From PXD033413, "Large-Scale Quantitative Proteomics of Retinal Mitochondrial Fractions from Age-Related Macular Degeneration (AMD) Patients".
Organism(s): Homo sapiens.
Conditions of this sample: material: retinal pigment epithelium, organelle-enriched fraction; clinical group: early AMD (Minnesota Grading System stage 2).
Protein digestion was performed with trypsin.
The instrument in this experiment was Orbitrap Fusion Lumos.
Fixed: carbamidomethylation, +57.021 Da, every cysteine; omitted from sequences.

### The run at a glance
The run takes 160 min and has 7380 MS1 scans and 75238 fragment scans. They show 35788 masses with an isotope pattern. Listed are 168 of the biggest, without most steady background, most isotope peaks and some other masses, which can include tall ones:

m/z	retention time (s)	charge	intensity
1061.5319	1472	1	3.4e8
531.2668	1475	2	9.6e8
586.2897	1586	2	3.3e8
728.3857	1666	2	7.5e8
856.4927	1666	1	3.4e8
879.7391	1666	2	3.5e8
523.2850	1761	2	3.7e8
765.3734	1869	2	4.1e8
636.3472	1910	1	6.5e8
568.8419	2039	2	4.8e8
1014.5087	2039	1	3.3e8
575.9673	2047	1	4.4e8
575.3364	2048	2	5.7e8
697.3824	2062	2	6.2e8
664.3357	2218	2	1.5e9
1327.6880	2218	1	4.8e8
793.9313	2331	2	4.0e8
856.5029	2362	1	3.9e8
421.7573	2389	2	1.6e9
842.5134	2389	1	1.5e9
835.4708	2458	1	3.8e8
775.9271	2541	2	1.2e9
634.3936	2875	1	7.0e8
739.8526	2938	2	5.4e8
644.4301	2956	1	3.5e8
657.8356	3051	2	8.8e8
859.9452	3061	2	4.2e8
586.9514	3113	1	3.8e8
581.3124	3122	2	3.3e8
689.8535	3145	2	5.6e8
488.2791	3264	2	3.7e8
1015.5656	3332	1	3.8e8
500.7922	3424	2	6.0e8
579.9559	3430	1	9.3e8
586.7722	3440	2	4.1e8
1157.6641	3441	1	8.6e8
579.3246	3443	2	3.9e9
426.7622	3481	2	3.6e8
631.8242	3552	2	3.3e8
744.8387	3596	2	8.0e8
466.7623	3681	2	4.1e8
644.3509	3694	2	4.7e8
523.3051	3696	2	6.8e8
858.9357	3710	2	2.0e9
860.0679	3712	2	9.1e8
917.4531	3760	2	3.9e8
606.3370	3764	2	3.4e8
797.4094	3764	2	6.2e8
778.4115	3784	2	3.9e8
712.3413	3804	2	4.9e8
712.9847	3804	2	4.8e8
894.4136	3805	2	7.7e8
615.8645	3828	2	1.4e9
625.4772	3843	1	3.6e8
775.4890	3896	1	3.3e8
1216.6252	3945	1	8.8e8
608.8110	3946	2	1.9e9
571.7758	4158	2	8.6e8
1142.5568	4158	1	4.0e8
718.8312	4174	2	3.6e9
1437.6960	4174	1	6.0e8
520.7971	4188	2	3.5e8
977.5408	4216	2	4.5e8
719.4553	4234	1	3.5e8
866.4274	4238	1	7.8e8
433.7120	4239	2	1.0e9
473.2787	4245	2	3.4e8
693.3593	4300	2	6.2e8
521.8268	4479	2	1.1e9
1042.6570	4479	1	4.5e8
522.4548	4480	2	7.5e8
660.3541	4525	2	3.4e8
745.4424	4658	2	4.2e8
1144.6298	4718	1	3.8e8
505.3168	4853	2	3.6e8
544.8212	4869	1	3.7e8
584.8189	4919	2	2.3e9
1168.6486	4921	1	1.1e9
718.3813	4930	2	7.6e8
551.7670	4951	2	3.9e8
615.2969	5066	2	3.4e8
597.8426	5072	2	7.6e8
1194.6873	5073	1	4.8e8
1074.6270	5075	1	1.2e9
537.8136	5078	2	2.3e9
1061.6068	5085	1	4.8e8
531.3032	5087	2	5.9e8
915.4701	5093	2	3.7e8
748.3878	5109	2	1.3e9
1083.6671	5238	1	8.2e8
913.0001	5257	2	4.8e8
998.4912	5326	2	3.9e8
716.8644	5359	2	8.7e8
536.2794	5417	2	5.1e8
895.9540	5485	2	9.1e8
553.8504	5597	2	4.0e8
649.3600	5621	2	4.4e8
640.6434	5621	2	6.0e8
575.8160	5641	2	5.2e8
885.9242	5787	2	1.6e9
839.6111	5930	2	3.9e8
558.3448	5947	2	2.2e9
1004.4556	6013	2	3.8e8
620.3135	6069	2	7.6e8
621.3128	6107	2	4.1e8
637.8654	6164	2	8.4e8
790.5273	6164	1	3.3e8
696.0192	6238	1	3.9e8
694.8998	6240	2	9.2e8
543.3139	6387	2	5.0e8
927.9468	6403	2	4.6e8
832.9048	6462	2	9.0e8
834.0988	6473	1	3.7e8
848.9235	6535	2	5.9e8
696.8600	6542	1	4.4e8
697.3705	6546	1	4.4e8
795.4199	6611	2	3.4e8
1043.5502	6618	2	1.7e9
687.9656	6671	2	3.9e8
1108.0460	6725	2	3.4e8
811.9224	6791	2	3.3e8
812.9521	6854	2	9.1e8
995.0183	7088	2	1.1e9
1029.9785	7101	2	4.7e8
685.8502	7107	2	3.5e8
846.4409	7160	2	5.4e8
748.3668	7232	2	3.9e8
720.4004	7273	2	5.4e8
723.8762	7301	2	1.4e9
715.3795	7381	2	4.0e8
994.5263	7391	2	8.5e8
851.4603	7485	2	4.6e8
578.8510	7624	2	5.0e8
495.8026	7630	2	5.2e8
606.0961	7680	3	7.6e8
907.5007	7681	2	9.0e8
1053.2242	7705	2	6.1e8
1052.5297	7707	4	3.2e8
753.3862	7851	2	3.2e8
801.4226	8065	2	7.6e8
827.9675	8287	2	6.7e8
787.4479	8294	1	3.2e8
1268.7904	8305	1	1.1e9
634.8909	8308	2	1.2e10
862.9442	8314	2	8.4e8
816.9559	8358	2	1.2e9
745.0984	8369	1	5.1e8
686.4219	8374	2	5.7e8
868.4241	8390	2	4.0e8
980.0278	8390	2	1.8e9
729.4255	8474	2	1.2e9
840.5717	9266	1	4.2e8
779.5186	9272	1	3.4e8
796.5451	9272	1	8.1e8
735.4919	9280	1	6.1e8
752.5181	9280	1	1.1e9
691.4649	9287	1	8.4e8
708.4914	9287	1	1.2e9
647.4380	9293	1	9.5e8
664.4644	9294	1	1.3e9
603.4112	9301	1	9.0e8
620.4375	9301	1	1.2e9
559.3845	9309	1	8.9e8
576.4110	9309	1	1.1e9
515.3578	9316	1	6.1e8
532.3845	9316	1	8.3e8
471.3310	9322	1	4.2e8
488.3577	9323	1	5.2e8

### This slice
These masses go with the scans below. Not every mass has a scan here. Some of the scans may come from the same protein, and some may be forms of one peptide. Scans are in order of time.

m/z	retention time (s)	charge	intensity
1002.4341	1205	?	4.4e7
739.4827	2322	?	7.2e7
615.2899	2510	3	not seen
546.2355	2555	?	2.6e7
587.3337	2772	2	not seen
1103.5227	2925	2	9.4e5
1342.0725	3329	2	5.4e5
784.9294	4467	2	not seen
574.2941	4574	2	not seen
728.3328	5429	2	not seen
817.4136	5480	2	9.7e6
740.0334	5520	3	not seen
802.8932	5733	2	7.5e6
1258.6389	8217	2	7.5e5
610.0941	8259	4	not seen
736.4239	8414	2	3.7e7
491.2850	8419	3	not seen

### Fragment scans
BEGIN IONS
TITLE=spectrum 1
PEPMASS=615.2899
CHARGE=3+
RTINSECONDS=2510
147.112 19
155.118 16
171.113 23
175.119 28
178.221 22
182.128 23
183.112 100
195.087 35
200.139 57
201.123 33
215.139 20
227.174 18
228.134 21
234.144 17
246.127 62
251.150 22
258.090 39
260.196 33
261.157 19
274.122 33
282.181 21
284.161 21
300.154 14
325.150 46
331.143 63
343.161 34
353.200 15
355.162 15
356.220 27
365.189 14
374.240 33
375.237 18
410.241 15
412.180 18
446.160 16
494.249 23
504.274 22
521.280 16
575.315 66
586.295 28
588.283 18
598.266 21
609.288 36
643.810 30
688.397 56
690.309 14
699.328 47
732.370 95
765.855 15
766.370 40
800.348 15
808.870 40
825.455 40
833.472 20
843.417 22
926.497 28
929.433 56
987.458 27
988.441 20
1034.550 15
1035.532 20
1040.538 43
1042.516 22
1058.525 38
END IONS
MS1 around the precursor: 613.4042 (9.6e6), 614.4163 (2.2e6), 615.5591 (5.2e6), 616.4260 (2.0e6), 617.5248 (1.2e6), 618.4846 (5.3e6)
Ions assigned: {"y1 +R": 175.119, "y3 +IS": 375.237, "y4 +E": 504.274, "y5 +A": 575.315, "y6 +L": 688.397, "y7 +H": 825.455, "y8 +T": 926.497, "y9 +N": 1040.538, "y10^2+ +M": 586.295, "y11^2+ +D": 643.810, "y14^2+ +SDQ": 808.870, "b2 +QV": 228.134, "y12-17^2+": 699.328, "y14-17^2+": 800.348, "b4-18": 412.180, "a2": 200.139, "precursor-18^3+": 609.288}
Peptide call: QVSDQDMNTHLAEISR - very strong, 99%
Protein: Plexin-B2 (PLXNB2, O15031)

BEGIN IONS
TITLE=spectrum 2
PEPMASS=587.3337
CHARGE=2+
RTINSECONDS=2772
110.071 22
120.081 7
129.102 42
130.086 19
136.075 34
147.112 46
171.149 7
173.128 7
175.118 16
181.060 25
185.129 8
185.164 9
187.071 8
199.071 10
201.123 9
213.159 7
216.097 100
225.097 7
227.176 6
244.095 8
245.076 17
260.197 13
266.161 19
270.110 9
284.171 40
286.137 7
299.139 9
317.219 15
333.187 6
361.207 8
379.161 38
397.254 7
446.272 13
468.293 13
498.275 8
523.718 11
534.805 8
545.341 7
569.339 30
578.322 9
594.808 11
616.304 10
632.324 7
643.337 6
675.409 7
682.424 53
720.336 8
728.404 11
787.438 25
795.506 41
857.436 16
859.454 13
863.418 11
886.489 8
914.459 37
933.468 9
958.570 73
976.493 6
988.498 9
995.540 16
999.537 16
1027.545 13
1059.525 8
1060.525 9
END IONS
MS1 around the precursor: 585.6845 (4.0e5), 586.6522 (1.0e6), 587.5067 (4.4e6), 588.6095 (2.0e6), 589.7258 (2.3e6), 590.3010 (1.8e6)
Ions assigned: {"y1 +K": 147.112, "y2 +H": 284.171, "y3 +I": 397.254, "y4 +A": 468.293, "y5 +T": 569.339, "y6 +L": 682.424, "y7 +L": 795.506, "y8 +Y": 958.570, "b2 +SQ": 216.097, "b3 +Y": 379.161, "b9": 1027.545, "y1-18": 129.102, "y1-17": 130.086, "y2-18": 266.161, "b2-17": 199.071, "precursor-18^2+": 578.322, "int. AI": 185.129, "int. LL": 227.176, "immonium H": 110.071, "immonium Y": 136.075}
Peptide call: SQYLLTAIHK - very strong, 99%
Protein: Secreted frizzled-related protein 1 (SFRP1, Q8N474)

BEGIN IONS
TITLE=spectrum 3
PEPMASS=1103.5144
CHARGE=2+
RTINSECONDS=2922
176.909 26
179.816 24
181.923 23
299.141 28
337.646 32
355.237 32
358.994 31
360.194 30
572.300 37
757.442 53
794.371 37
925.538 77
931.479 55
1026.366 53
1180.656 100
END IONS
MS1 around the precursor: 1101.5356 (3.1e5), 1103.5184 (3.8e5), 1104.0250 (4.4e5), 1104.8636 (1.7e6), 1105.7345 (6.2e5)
Ions assigned: {"y7": 757.442, "y9 +PA": 925.538, "y12 +PGT": 1180.656, "b10": 1026.366}
Peptide call: GHSEEGGDEQPGTPAPALSELK - weak, 60% / anything else - weak, 40%
Protein: E3 ubiquitin-protein ligase RNFT2 (RNFT2, Q96EX2), if the peptide is right

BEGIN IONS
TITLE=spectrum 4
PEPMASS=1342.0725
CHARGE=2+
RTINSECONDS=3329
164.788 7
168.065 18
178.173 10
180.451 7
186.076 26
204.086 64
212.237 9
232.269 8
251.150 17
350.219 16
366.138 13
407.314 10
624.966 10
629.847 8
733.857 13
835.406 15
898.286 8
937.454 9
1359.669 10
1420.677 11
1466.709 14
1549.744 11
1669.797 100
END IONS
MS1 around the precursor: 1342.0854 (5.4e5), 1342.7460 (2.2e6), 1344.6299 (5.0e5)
Ions assigned: none
Peptide call: no reliable match

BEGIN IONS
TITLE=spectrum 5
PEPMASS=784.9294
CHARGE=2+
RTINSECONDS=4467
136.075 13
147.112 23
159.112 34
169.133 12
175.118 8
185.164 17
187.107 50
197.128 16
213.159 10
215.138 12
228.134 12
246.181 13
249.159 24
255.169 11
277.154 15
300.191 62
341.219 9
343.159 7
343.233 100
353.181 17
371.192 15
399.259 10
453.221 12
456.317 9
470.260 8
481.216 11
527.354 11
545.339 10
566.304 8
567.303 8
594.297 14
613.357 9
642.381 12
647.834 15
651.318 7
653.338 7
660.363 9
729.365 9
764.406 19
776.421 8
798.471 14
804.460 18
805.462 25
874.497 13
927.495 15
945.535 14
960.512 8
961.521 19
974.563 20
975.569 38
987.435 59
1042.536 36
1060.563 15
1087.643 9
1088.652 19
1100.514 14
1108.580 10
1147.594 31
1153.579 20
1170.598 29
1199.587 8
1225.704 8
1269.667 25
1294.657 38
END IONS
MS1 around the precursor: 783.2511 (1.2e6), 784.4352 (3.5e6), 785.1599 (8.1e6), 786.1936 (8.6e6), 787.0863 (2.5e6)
Ions assigned: {"y1 +K": 147.112, "y2 +V": 246.181, "y3 +P": 343.233, "y4 +I": 456.317, "y5 +A": 527.354, "y6 +D": 642.381, "y8 +GV": 798.471, "y10 +DE": 1042.536, "y11 +Q": 1170.598, "y12 +V": 1269.667, "b2 +SV": 187.107, "b3 +I": 300.191, "b4 +V": 399.259, "y11-17": 1153.579, "a2": 159.112, "precursor-17^2+": 776.421, "int. IVQ": 341.219, "int. VQD": 343.159}
Peptide call: SVIVQDEGVDAIPVK - very strong, 99%
Protein: Plexin-B2 (PLXNB2, O15031)

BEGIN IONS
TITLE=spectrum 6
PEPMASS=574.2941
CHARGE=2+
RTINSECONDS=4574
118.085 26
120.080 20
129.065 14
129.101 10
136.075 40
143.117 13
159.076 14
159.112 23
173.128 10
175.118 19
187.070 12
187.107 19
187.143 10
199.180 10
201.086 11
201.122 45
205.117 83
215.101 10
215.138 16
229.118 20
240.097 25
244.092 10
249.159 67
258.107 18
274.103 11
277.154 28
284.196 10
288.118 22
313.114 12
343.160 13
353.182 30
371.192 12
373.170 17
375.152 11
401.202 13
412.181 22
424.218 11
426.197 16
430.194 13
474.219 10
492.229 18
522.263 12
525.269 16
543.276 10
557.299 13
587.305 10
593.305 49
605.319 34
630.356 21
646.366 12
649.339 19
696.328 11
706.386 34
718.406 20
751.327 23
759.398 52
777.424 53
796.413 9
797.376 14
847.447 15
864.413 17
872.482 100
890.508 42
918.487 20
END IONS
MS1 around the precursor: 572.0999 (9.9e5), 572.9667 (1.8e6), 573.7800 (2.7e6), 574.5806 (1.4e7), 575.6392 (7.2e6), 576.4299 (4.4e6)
Ions assigned: {"y1 +V": 118.085, "y2 +S": 205.117, "y5 +TGE": 492.229, "y6 +L": 605.319, "y7 +I": 718.406, "b2 +VD": 215.101, "b3 +Q": 343.160, "b4 +S": 430.194, "b5 +I": 543.276, "y4-18": 373.170, "y5-18": 474.219, "y6-18": 587.305, "b4-18": 412.181, "b5-18": 525.269, "b8-18": 796.413, "a2": 187.107, "int. GES": 274.103, "int. TGE": 288.118, "int. TGES": 375.152, "int. LTGE": 401.202}
Peptide call: VDQSILTGESV - very strong, 99%
Protein: Sarcoplasmic/endoplasmic reticulum calcium ATPase 2 (ATP2A2, P16615) (or a close relative)

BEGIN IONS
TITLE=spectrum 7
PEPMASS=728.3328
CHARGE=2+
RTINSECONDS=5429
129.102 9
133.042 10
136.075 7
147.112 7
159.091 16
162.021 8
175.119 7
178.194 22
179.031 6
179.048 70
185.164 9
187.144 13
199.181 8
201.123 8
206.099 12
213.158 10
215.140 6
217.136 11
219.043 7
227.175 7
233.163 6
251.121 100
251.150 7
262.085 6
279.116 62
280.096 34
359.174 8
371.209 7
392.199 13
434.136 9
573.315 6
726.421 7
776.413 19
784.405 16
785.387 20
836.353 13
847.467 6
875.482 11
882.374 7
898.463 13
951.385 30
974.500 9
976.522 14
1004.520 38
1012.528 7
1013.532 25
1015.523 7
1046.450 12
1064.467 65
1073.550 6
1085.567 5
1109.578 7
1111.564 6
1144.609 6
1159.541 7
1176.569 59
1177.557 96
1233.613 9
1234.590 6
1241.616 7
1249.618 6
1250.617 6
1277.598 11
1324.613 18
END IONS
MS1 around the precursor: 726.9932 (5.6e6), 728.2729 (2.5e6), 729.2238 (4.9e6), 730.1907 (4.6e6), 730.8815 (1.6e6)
Ions assigned: {"y1 +C": 179.048, "y2 +T": 280.096, "y7": 836.353, "y8 +D": 951.385, "y9 +L": 1064.467, "y10 +I": 1177.557, "y11 +F": 1324.613, "b2 +MF": 279.116, "b3 +I": 392.199, "b6 +LDR": 776.413, "b7 +V": 875.482, "b8 +E": 1004.520, "b10 +GD": 1176.569, "y2-18": 262.085, "y4-18": 434.136, "y9-18": 1046.450, "b10-17": 1159.541, "a2": 251.121, "a8": 976.522, "int. IL-28": 199.181, "int. IL": 227.175, "immonium C(cam)": 133.042}
Peptide call: MFILDRVEGDTC - very strong, 99%
Protein: Sarcoplasmic/endoplasmic reticulum calcium ATPase 2 (ATP2A2, P16615)

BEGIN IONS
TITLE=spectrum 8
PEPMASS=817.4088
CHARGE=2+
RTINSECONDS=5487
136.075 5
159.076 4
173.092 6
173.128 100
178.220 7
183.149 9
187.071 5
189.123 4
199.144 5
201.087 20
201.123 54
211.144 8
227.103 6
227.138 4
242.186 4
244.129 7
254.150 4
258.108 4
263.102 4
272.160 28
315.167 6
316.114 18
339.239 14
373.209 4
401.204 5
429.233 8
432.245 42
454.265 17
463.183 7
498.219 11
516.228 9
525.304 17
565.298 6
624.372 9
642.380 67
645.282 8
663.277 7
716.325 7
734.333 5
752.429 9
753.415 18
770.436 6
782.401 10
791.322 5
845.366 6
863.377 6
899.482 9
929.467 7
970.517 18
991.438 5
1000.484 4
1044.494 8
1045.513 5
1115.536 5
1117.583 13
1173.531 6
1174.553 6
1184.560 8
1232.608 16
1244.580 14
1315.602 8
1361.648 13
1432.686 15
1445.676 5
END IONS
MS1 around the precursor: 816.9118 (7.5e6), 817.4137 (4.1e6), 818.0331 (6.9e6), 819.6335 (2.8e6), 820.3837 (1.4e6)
Ions assigned: {"y12": 1432.686, "b2 +TV": 201.123, "b3 +A": 272.160, "b4 +E": 401.204, "b11": 1232.608, "b12 +E": 1361.648, "b3-18": 254.150, "b5-17": 498.219, "a2": 173.128, "a4": 373.209}
Peptide call: TVAENSEKNKMEPR with an M+1 precursor - weak, 45% / anything else - weak, 55%
Protein: Rho GTPase-activating protein 21 (ARHGAP21, Q5T5U3), if the peptide is right

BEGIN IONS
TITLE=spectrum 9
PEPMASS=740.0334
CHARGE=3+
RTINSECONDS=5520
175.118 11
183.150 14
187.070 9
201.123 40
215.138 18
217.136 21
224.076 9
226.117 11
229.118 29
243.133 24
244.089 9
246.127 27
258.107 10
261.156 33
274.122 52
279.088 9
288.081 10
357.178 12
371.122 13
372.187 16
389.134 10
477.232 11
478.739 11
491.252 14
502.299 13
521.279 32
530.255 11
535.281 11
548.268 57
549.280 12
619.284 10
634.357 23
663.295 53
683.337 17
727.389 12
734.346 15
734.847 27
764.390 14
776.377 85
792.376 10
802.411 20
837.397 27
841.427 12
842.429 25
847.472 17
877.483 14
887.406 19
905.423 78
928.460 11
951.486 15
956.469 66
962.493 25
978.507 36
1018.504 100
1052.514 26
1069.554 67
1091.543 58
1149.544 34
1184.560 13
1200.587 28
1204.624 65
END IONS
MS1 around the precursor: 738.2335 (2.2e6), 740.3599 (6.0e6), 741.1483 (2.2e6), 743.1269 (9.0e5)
Ions assigned: {"y2 +NK": 261.156, "y4 +TE": 491.252, "y4^2+": 246.127, "y5 +G": 548.268, "y6 +D": 663.295, "y7 +L": 776.377, "y8 +E": 905.423, "y9 +L": 1018.504, "y10 +M": 1149.544, "b2 +VE": 229.118, "b3 +Q": 357.178, "b7": 842.429, "b8 +N": 956.469, "b8^2+": 478.739, "b9 +L": 1069.554, "b9^2+": 535.281, "b10 +M": 1200.587, "y3-18": 372.187, "y5-18": 530.255, "y8-18": 887.406, "b9-17": 1052.514, "a2": 201.123, "int. LE-28": 215.138, "int. LE": 243.133, "int. EQ": 258.107}
Peptide call: VEQEKLDNLMLELDGTENK - very strong, 99%
Protein: Gamma-enolase (ENO2, P09104)

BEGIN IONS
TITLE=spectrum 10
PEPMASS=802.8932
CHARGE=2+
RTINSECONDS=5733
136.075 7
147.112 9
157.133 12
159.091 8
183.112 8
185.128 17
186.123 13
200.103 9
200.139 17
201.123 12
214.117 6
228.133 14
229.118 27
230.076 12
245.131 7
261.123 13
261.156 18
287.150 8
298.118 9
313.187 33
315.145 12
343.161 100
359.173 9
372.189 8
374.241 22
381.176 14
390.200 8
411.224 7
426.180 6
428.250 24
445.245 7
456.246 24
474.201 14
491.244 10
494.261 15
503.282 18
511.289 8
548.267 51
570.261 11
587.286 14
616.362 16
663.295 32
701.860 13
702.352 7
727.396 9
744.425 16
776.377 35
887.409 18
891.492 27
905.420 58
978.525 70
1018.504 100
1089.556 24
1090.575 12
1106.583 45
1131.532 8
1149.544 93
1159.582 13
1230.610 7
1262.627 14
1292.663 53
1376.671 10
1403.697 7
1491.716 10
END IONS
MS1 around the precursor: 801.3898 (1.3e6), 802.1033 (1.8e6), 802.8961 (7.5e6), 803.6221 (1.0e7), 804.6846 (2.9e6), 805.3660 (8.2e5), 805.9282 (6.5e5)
Compared with scan 9, the neutral mass is about 613.31 Da lighter. Shared peaks include that scan's y2, y4, y5, y6, y7, y8, y9 and y10. Shifted by that mass: scan 9's b7 to 229.118 (b2 here), b8 to 343.161 (b3 here), b9 to 456.246 (b4 here), b10 to 587.286 (b5 here).
Ions assigned: {"y1 +K": 147.112, "y2 +N": 261.156, "y3 +E": 390.200, "y4 +T": 491.244, "y5 +G": 548.267, "y6 +D": 663.295, "y7 +L": 776.377, "y8 +E": 905.420, "y9 +L": 1018.504, "y10 +M": 1149.544, "y11 +L": 1262.627, "y12 +N": 1376.671, "b2 +LD": 229.118, "b3 +N": 343.161, "b4 +L": 456.246, "b5 +M": 587.286, "y3-18": 372.189, "y8-18": 887.409, "y10-18": 1131.532, "b5-17": 570.261, "a2": 201.123, "a4": 428.250, "int. NL-28": 200.139, "int. NL": 228.133, "int. DN": 230.076, "int. LM": 245.131, "int. NLM": 359.173, "int. DNLM": 474.201}
Peptide call: LDNLMLELDGTENK - very strong, 99%
Protein: Gamma-enolase (ENO2, P09104)
Apparently also in the isolation window: IAQWQSFQLEGGLK (2+, m/z 802.92): b2 185.128, b3 313.187, y4 374.241, y5 503.282, y6 616.362, y7 744.425, y8 891.492, y9 978.525, y10 1106.583, y11 1292.663

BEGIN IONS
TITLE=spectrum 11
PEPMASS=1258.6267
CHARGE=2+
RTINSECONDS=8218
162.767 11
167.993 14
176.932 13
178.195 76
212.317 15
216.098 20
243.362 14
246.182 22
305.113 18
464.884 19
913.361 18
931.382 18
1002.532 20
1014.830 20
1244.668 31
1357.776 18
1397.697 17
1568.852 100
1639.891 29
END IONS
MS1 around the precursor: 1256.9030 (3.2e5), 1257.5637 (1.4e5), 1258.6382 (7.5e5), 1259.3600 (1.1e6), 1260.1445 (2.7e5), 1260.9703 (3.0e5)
Ions assigned: {"y2 +VK": 246.182, "y9": 1002.532, "y11 +LE": 1244.668, "y12 +I": 1357.776, "y14 +PN": 1568.852, "y15 +A": 1639.891, "b2 +TN": 216.098, "b10-17": 931.382}
Peptide call: TNVGDEGGFAPNILENSEALELVK - strong, 90%
Protein: Gamma-enolase (ENO2, P09104)

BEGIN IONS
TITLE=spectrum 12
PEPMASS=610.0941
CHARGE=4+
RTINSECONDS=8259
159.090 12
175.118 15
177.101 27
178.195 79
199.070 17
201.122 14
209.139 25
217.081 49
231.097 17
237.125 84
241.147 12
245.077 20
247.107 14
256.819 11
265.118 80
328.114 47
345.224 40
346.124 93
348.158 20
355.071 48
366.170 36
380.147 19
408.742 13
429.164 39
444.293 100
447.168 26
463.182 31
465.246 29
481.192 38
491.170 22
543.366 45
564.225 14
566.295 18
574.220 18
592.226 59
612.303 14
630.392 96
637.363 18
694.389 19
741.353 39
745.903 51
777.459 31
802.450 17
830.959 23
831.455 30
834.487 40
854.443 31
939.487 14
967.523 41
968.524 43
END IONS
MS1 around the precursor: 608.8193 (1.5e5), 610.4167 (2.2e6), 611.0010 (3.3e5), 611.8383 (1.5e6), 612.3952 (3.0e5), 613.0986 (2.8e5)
Ions assigned: {"y1 +R": 175.118, "y3 +GL": 345.224, "y4 +V": 444.293, "y5 +V": 543.366, "y6 +S": 630.392, "y7 +F": 777.459, "y8 +G": 834.487, "b4": 465.246, "b5 +F": 612.303, "b6 +E": 741.353, "b7 +L": 854.443, "b8 +L": 967.523, "b14^2+": 745.903, "b15^2+ +L": 802.450, "b16^2+ +G": 830.959, "y8-18^2+": 408.742, "b18-17^2+": 939.487, "a2": 209.139, "b16^2+ isotope": 831.455, "b8 isotope": 968.524}
Peptide call: HVEVFELLKPPSGGLGFSVVGLR - very strong, 99%
Protein: Multiple PDZ domain protein (MPDZ, O75970)

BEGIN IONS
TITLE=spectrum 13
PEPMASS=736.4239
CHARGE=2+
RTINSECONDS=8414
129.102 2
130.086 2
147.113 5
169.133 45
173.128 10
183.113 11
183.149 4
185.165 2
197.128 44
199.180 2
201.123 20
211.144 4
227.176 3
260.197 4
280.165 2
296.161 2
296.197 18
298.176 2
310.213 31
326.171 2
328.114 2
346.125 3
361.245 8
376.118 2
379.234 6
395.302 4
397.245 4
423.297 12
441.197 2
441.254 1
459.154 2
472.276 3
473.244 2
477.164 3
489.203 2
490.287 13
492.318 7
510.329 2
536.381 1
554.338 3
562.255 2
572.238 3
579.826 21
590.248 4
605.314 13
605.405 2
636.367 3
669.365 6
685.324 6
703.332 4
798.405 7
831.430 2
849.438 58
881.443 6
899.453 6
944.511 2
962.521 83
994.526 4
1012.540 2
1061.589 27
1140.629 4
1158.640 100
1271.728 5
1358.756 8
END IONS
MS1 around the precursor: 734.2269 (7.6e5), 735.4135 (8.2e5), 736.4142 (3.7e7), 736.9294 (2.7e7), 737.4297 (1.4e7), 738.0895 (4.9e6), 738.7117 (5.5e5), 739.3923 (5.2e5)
Ions assigned: {"y1 +K": 147.113, "y2 +L": 260.197, "y3 +T": 361.245, "y4 +E": 490.287, "y5 +D": 605.314, "y7 +LM": 849.438, "y8 +I": 962.521, "y9 +V": 1061.589, "y10 +P": 1158.640, "y10^2+": 579.826, "y11 +L": 1271.728, "y11^2+": 636.367, "y12 +S": 1358.756, "b2 +IS": 201.123, "b5 +LPV": 510.329, "y1-18": 129.102, "y1-17": 130.086, "y4-18": 472.276, "y7-18": 831.430, "y8-18": 944.511, "y10-18": 1140.629, "b2-18": 183.113, "b3-18": 296.197, "b5-18": 492.318, "b6-18": 605.405, "a2": 173.128, "int. PV-28": 169.133, "int. LP-28": 183.149, "int. PV": 197.128, "int. IL-28": 199.180, "int. LP": 211.144, "int. IL": 227.176, "int. SLP-18": 280.165, "int. SLP": 298.176, "int. LPV": 310.213, "int. DET-18": 328.114, "int. DET": 346.125, "int. MDE": 376.118, "int. SLPV": 397.245, "int. LPVI": 423.297, "int. ILMD": 473.244, "int. MDET": 477.164, "int. LMDE": 489.203, "int. PVILM": 554.338, "int. PVILMD": 669.365}
Peptide call: ISLPVILMDETLK - very strong, 99%
Protein: Sarcoplasmic/endoplasmic reticulum calcium ATPase 2 (ATP2A2, P16615)

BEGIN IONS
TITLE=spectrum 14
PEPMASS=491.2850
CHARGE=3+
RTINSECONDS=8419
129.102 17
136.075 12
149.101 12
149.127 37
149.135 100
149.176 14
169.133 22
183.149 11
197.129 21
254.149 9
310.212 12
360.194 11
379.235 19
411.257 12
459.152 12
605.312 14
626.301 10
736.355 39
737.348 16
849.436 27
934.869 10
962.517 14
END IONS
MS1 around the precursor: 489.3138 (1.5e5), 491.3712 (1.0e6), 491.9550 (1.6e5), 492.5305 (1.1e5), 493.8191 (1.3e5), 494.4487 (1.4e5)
The same neutral mass as scan 13, in a different charge state and at about the same time. Recurring here: scan 13's y5, y7 and y8.
Ions assigned: {"y5": 605.312, "y6 +M": 736.355, "y7 +L": 849.436, "y8 +I": 962.517, "b4": 411.257, "y1-18": 129.102, "int. LPV": 310.212}
Peptide call: ISLPVILMDETLK - strong, 90%
Protein: Sarcoplasmic/endoplasmic reticulum calcium ATPase 2 (ATP2A2, P16615)

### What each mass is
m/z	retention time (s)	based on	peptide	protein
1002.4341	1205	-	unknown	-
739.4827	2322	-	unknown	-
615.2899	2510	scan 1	QVSDQDMNTHLAEISR	PLXNB2
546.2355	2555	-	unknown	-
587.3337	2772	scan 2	SQYLLTAIHK	SFRP1
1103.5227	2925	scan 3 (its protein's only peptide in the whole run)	GHSEEGGDEQPGTPAPALSELK (uncertain)	RNFT2, if the peptide is right (rests on one peptide)
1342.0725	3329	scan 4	unknown	-
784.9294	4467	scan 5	SVIVQDEGVDAIPVK	PLXNB2
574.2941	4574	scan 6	VDQSILTGESV	ATP2A2 (or a close relative)
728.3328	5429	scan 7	MFILDRVEGDTC	ATP2A2
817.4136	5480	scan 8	TVAENSEKNKMEPR with an M+1 precursor (only a guess)	ARHGAP21, if the peptide is right
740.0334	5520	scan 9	VEQEKLDNLMLELDGTENK	ENO2
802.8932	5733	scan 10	LDNLMLELDGTENK	ENO2
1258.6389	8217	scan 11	TNVGDEGGFAPNILENSEALELVK	ENO2
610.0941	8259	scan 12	HVEVFELLKPPSGGLGFSVVGLR	MPDZ
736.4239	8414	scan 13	ISLPVILMDETLK	ATP2A2
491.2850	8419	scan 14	ISLPVILMDETLK	ATP2A2

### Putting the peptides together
- Scans 1 and 5: 2 peptides of Plexin-B2 (PLXNB2, O15031). These scans cover residues 1466-1480 and 1764-1779 of its 1838 residues.
- Scans 6, 7, 13 and 14: 3 peptides of Sarcoplasmic/endoplasmic reticulum calcium ATPase 2 (ATP2A2, P16615). These scans cover residues 175-185, 366-377 and 972-984 of its 1042 residues. 1 of the peptides could also come from a close relative.
- Scans 9, 10 and 11: 3 peptides of Gamma-enolase (ENO2, P09104). These scans cover residues 85-103 and 205-228 of its 434 residues.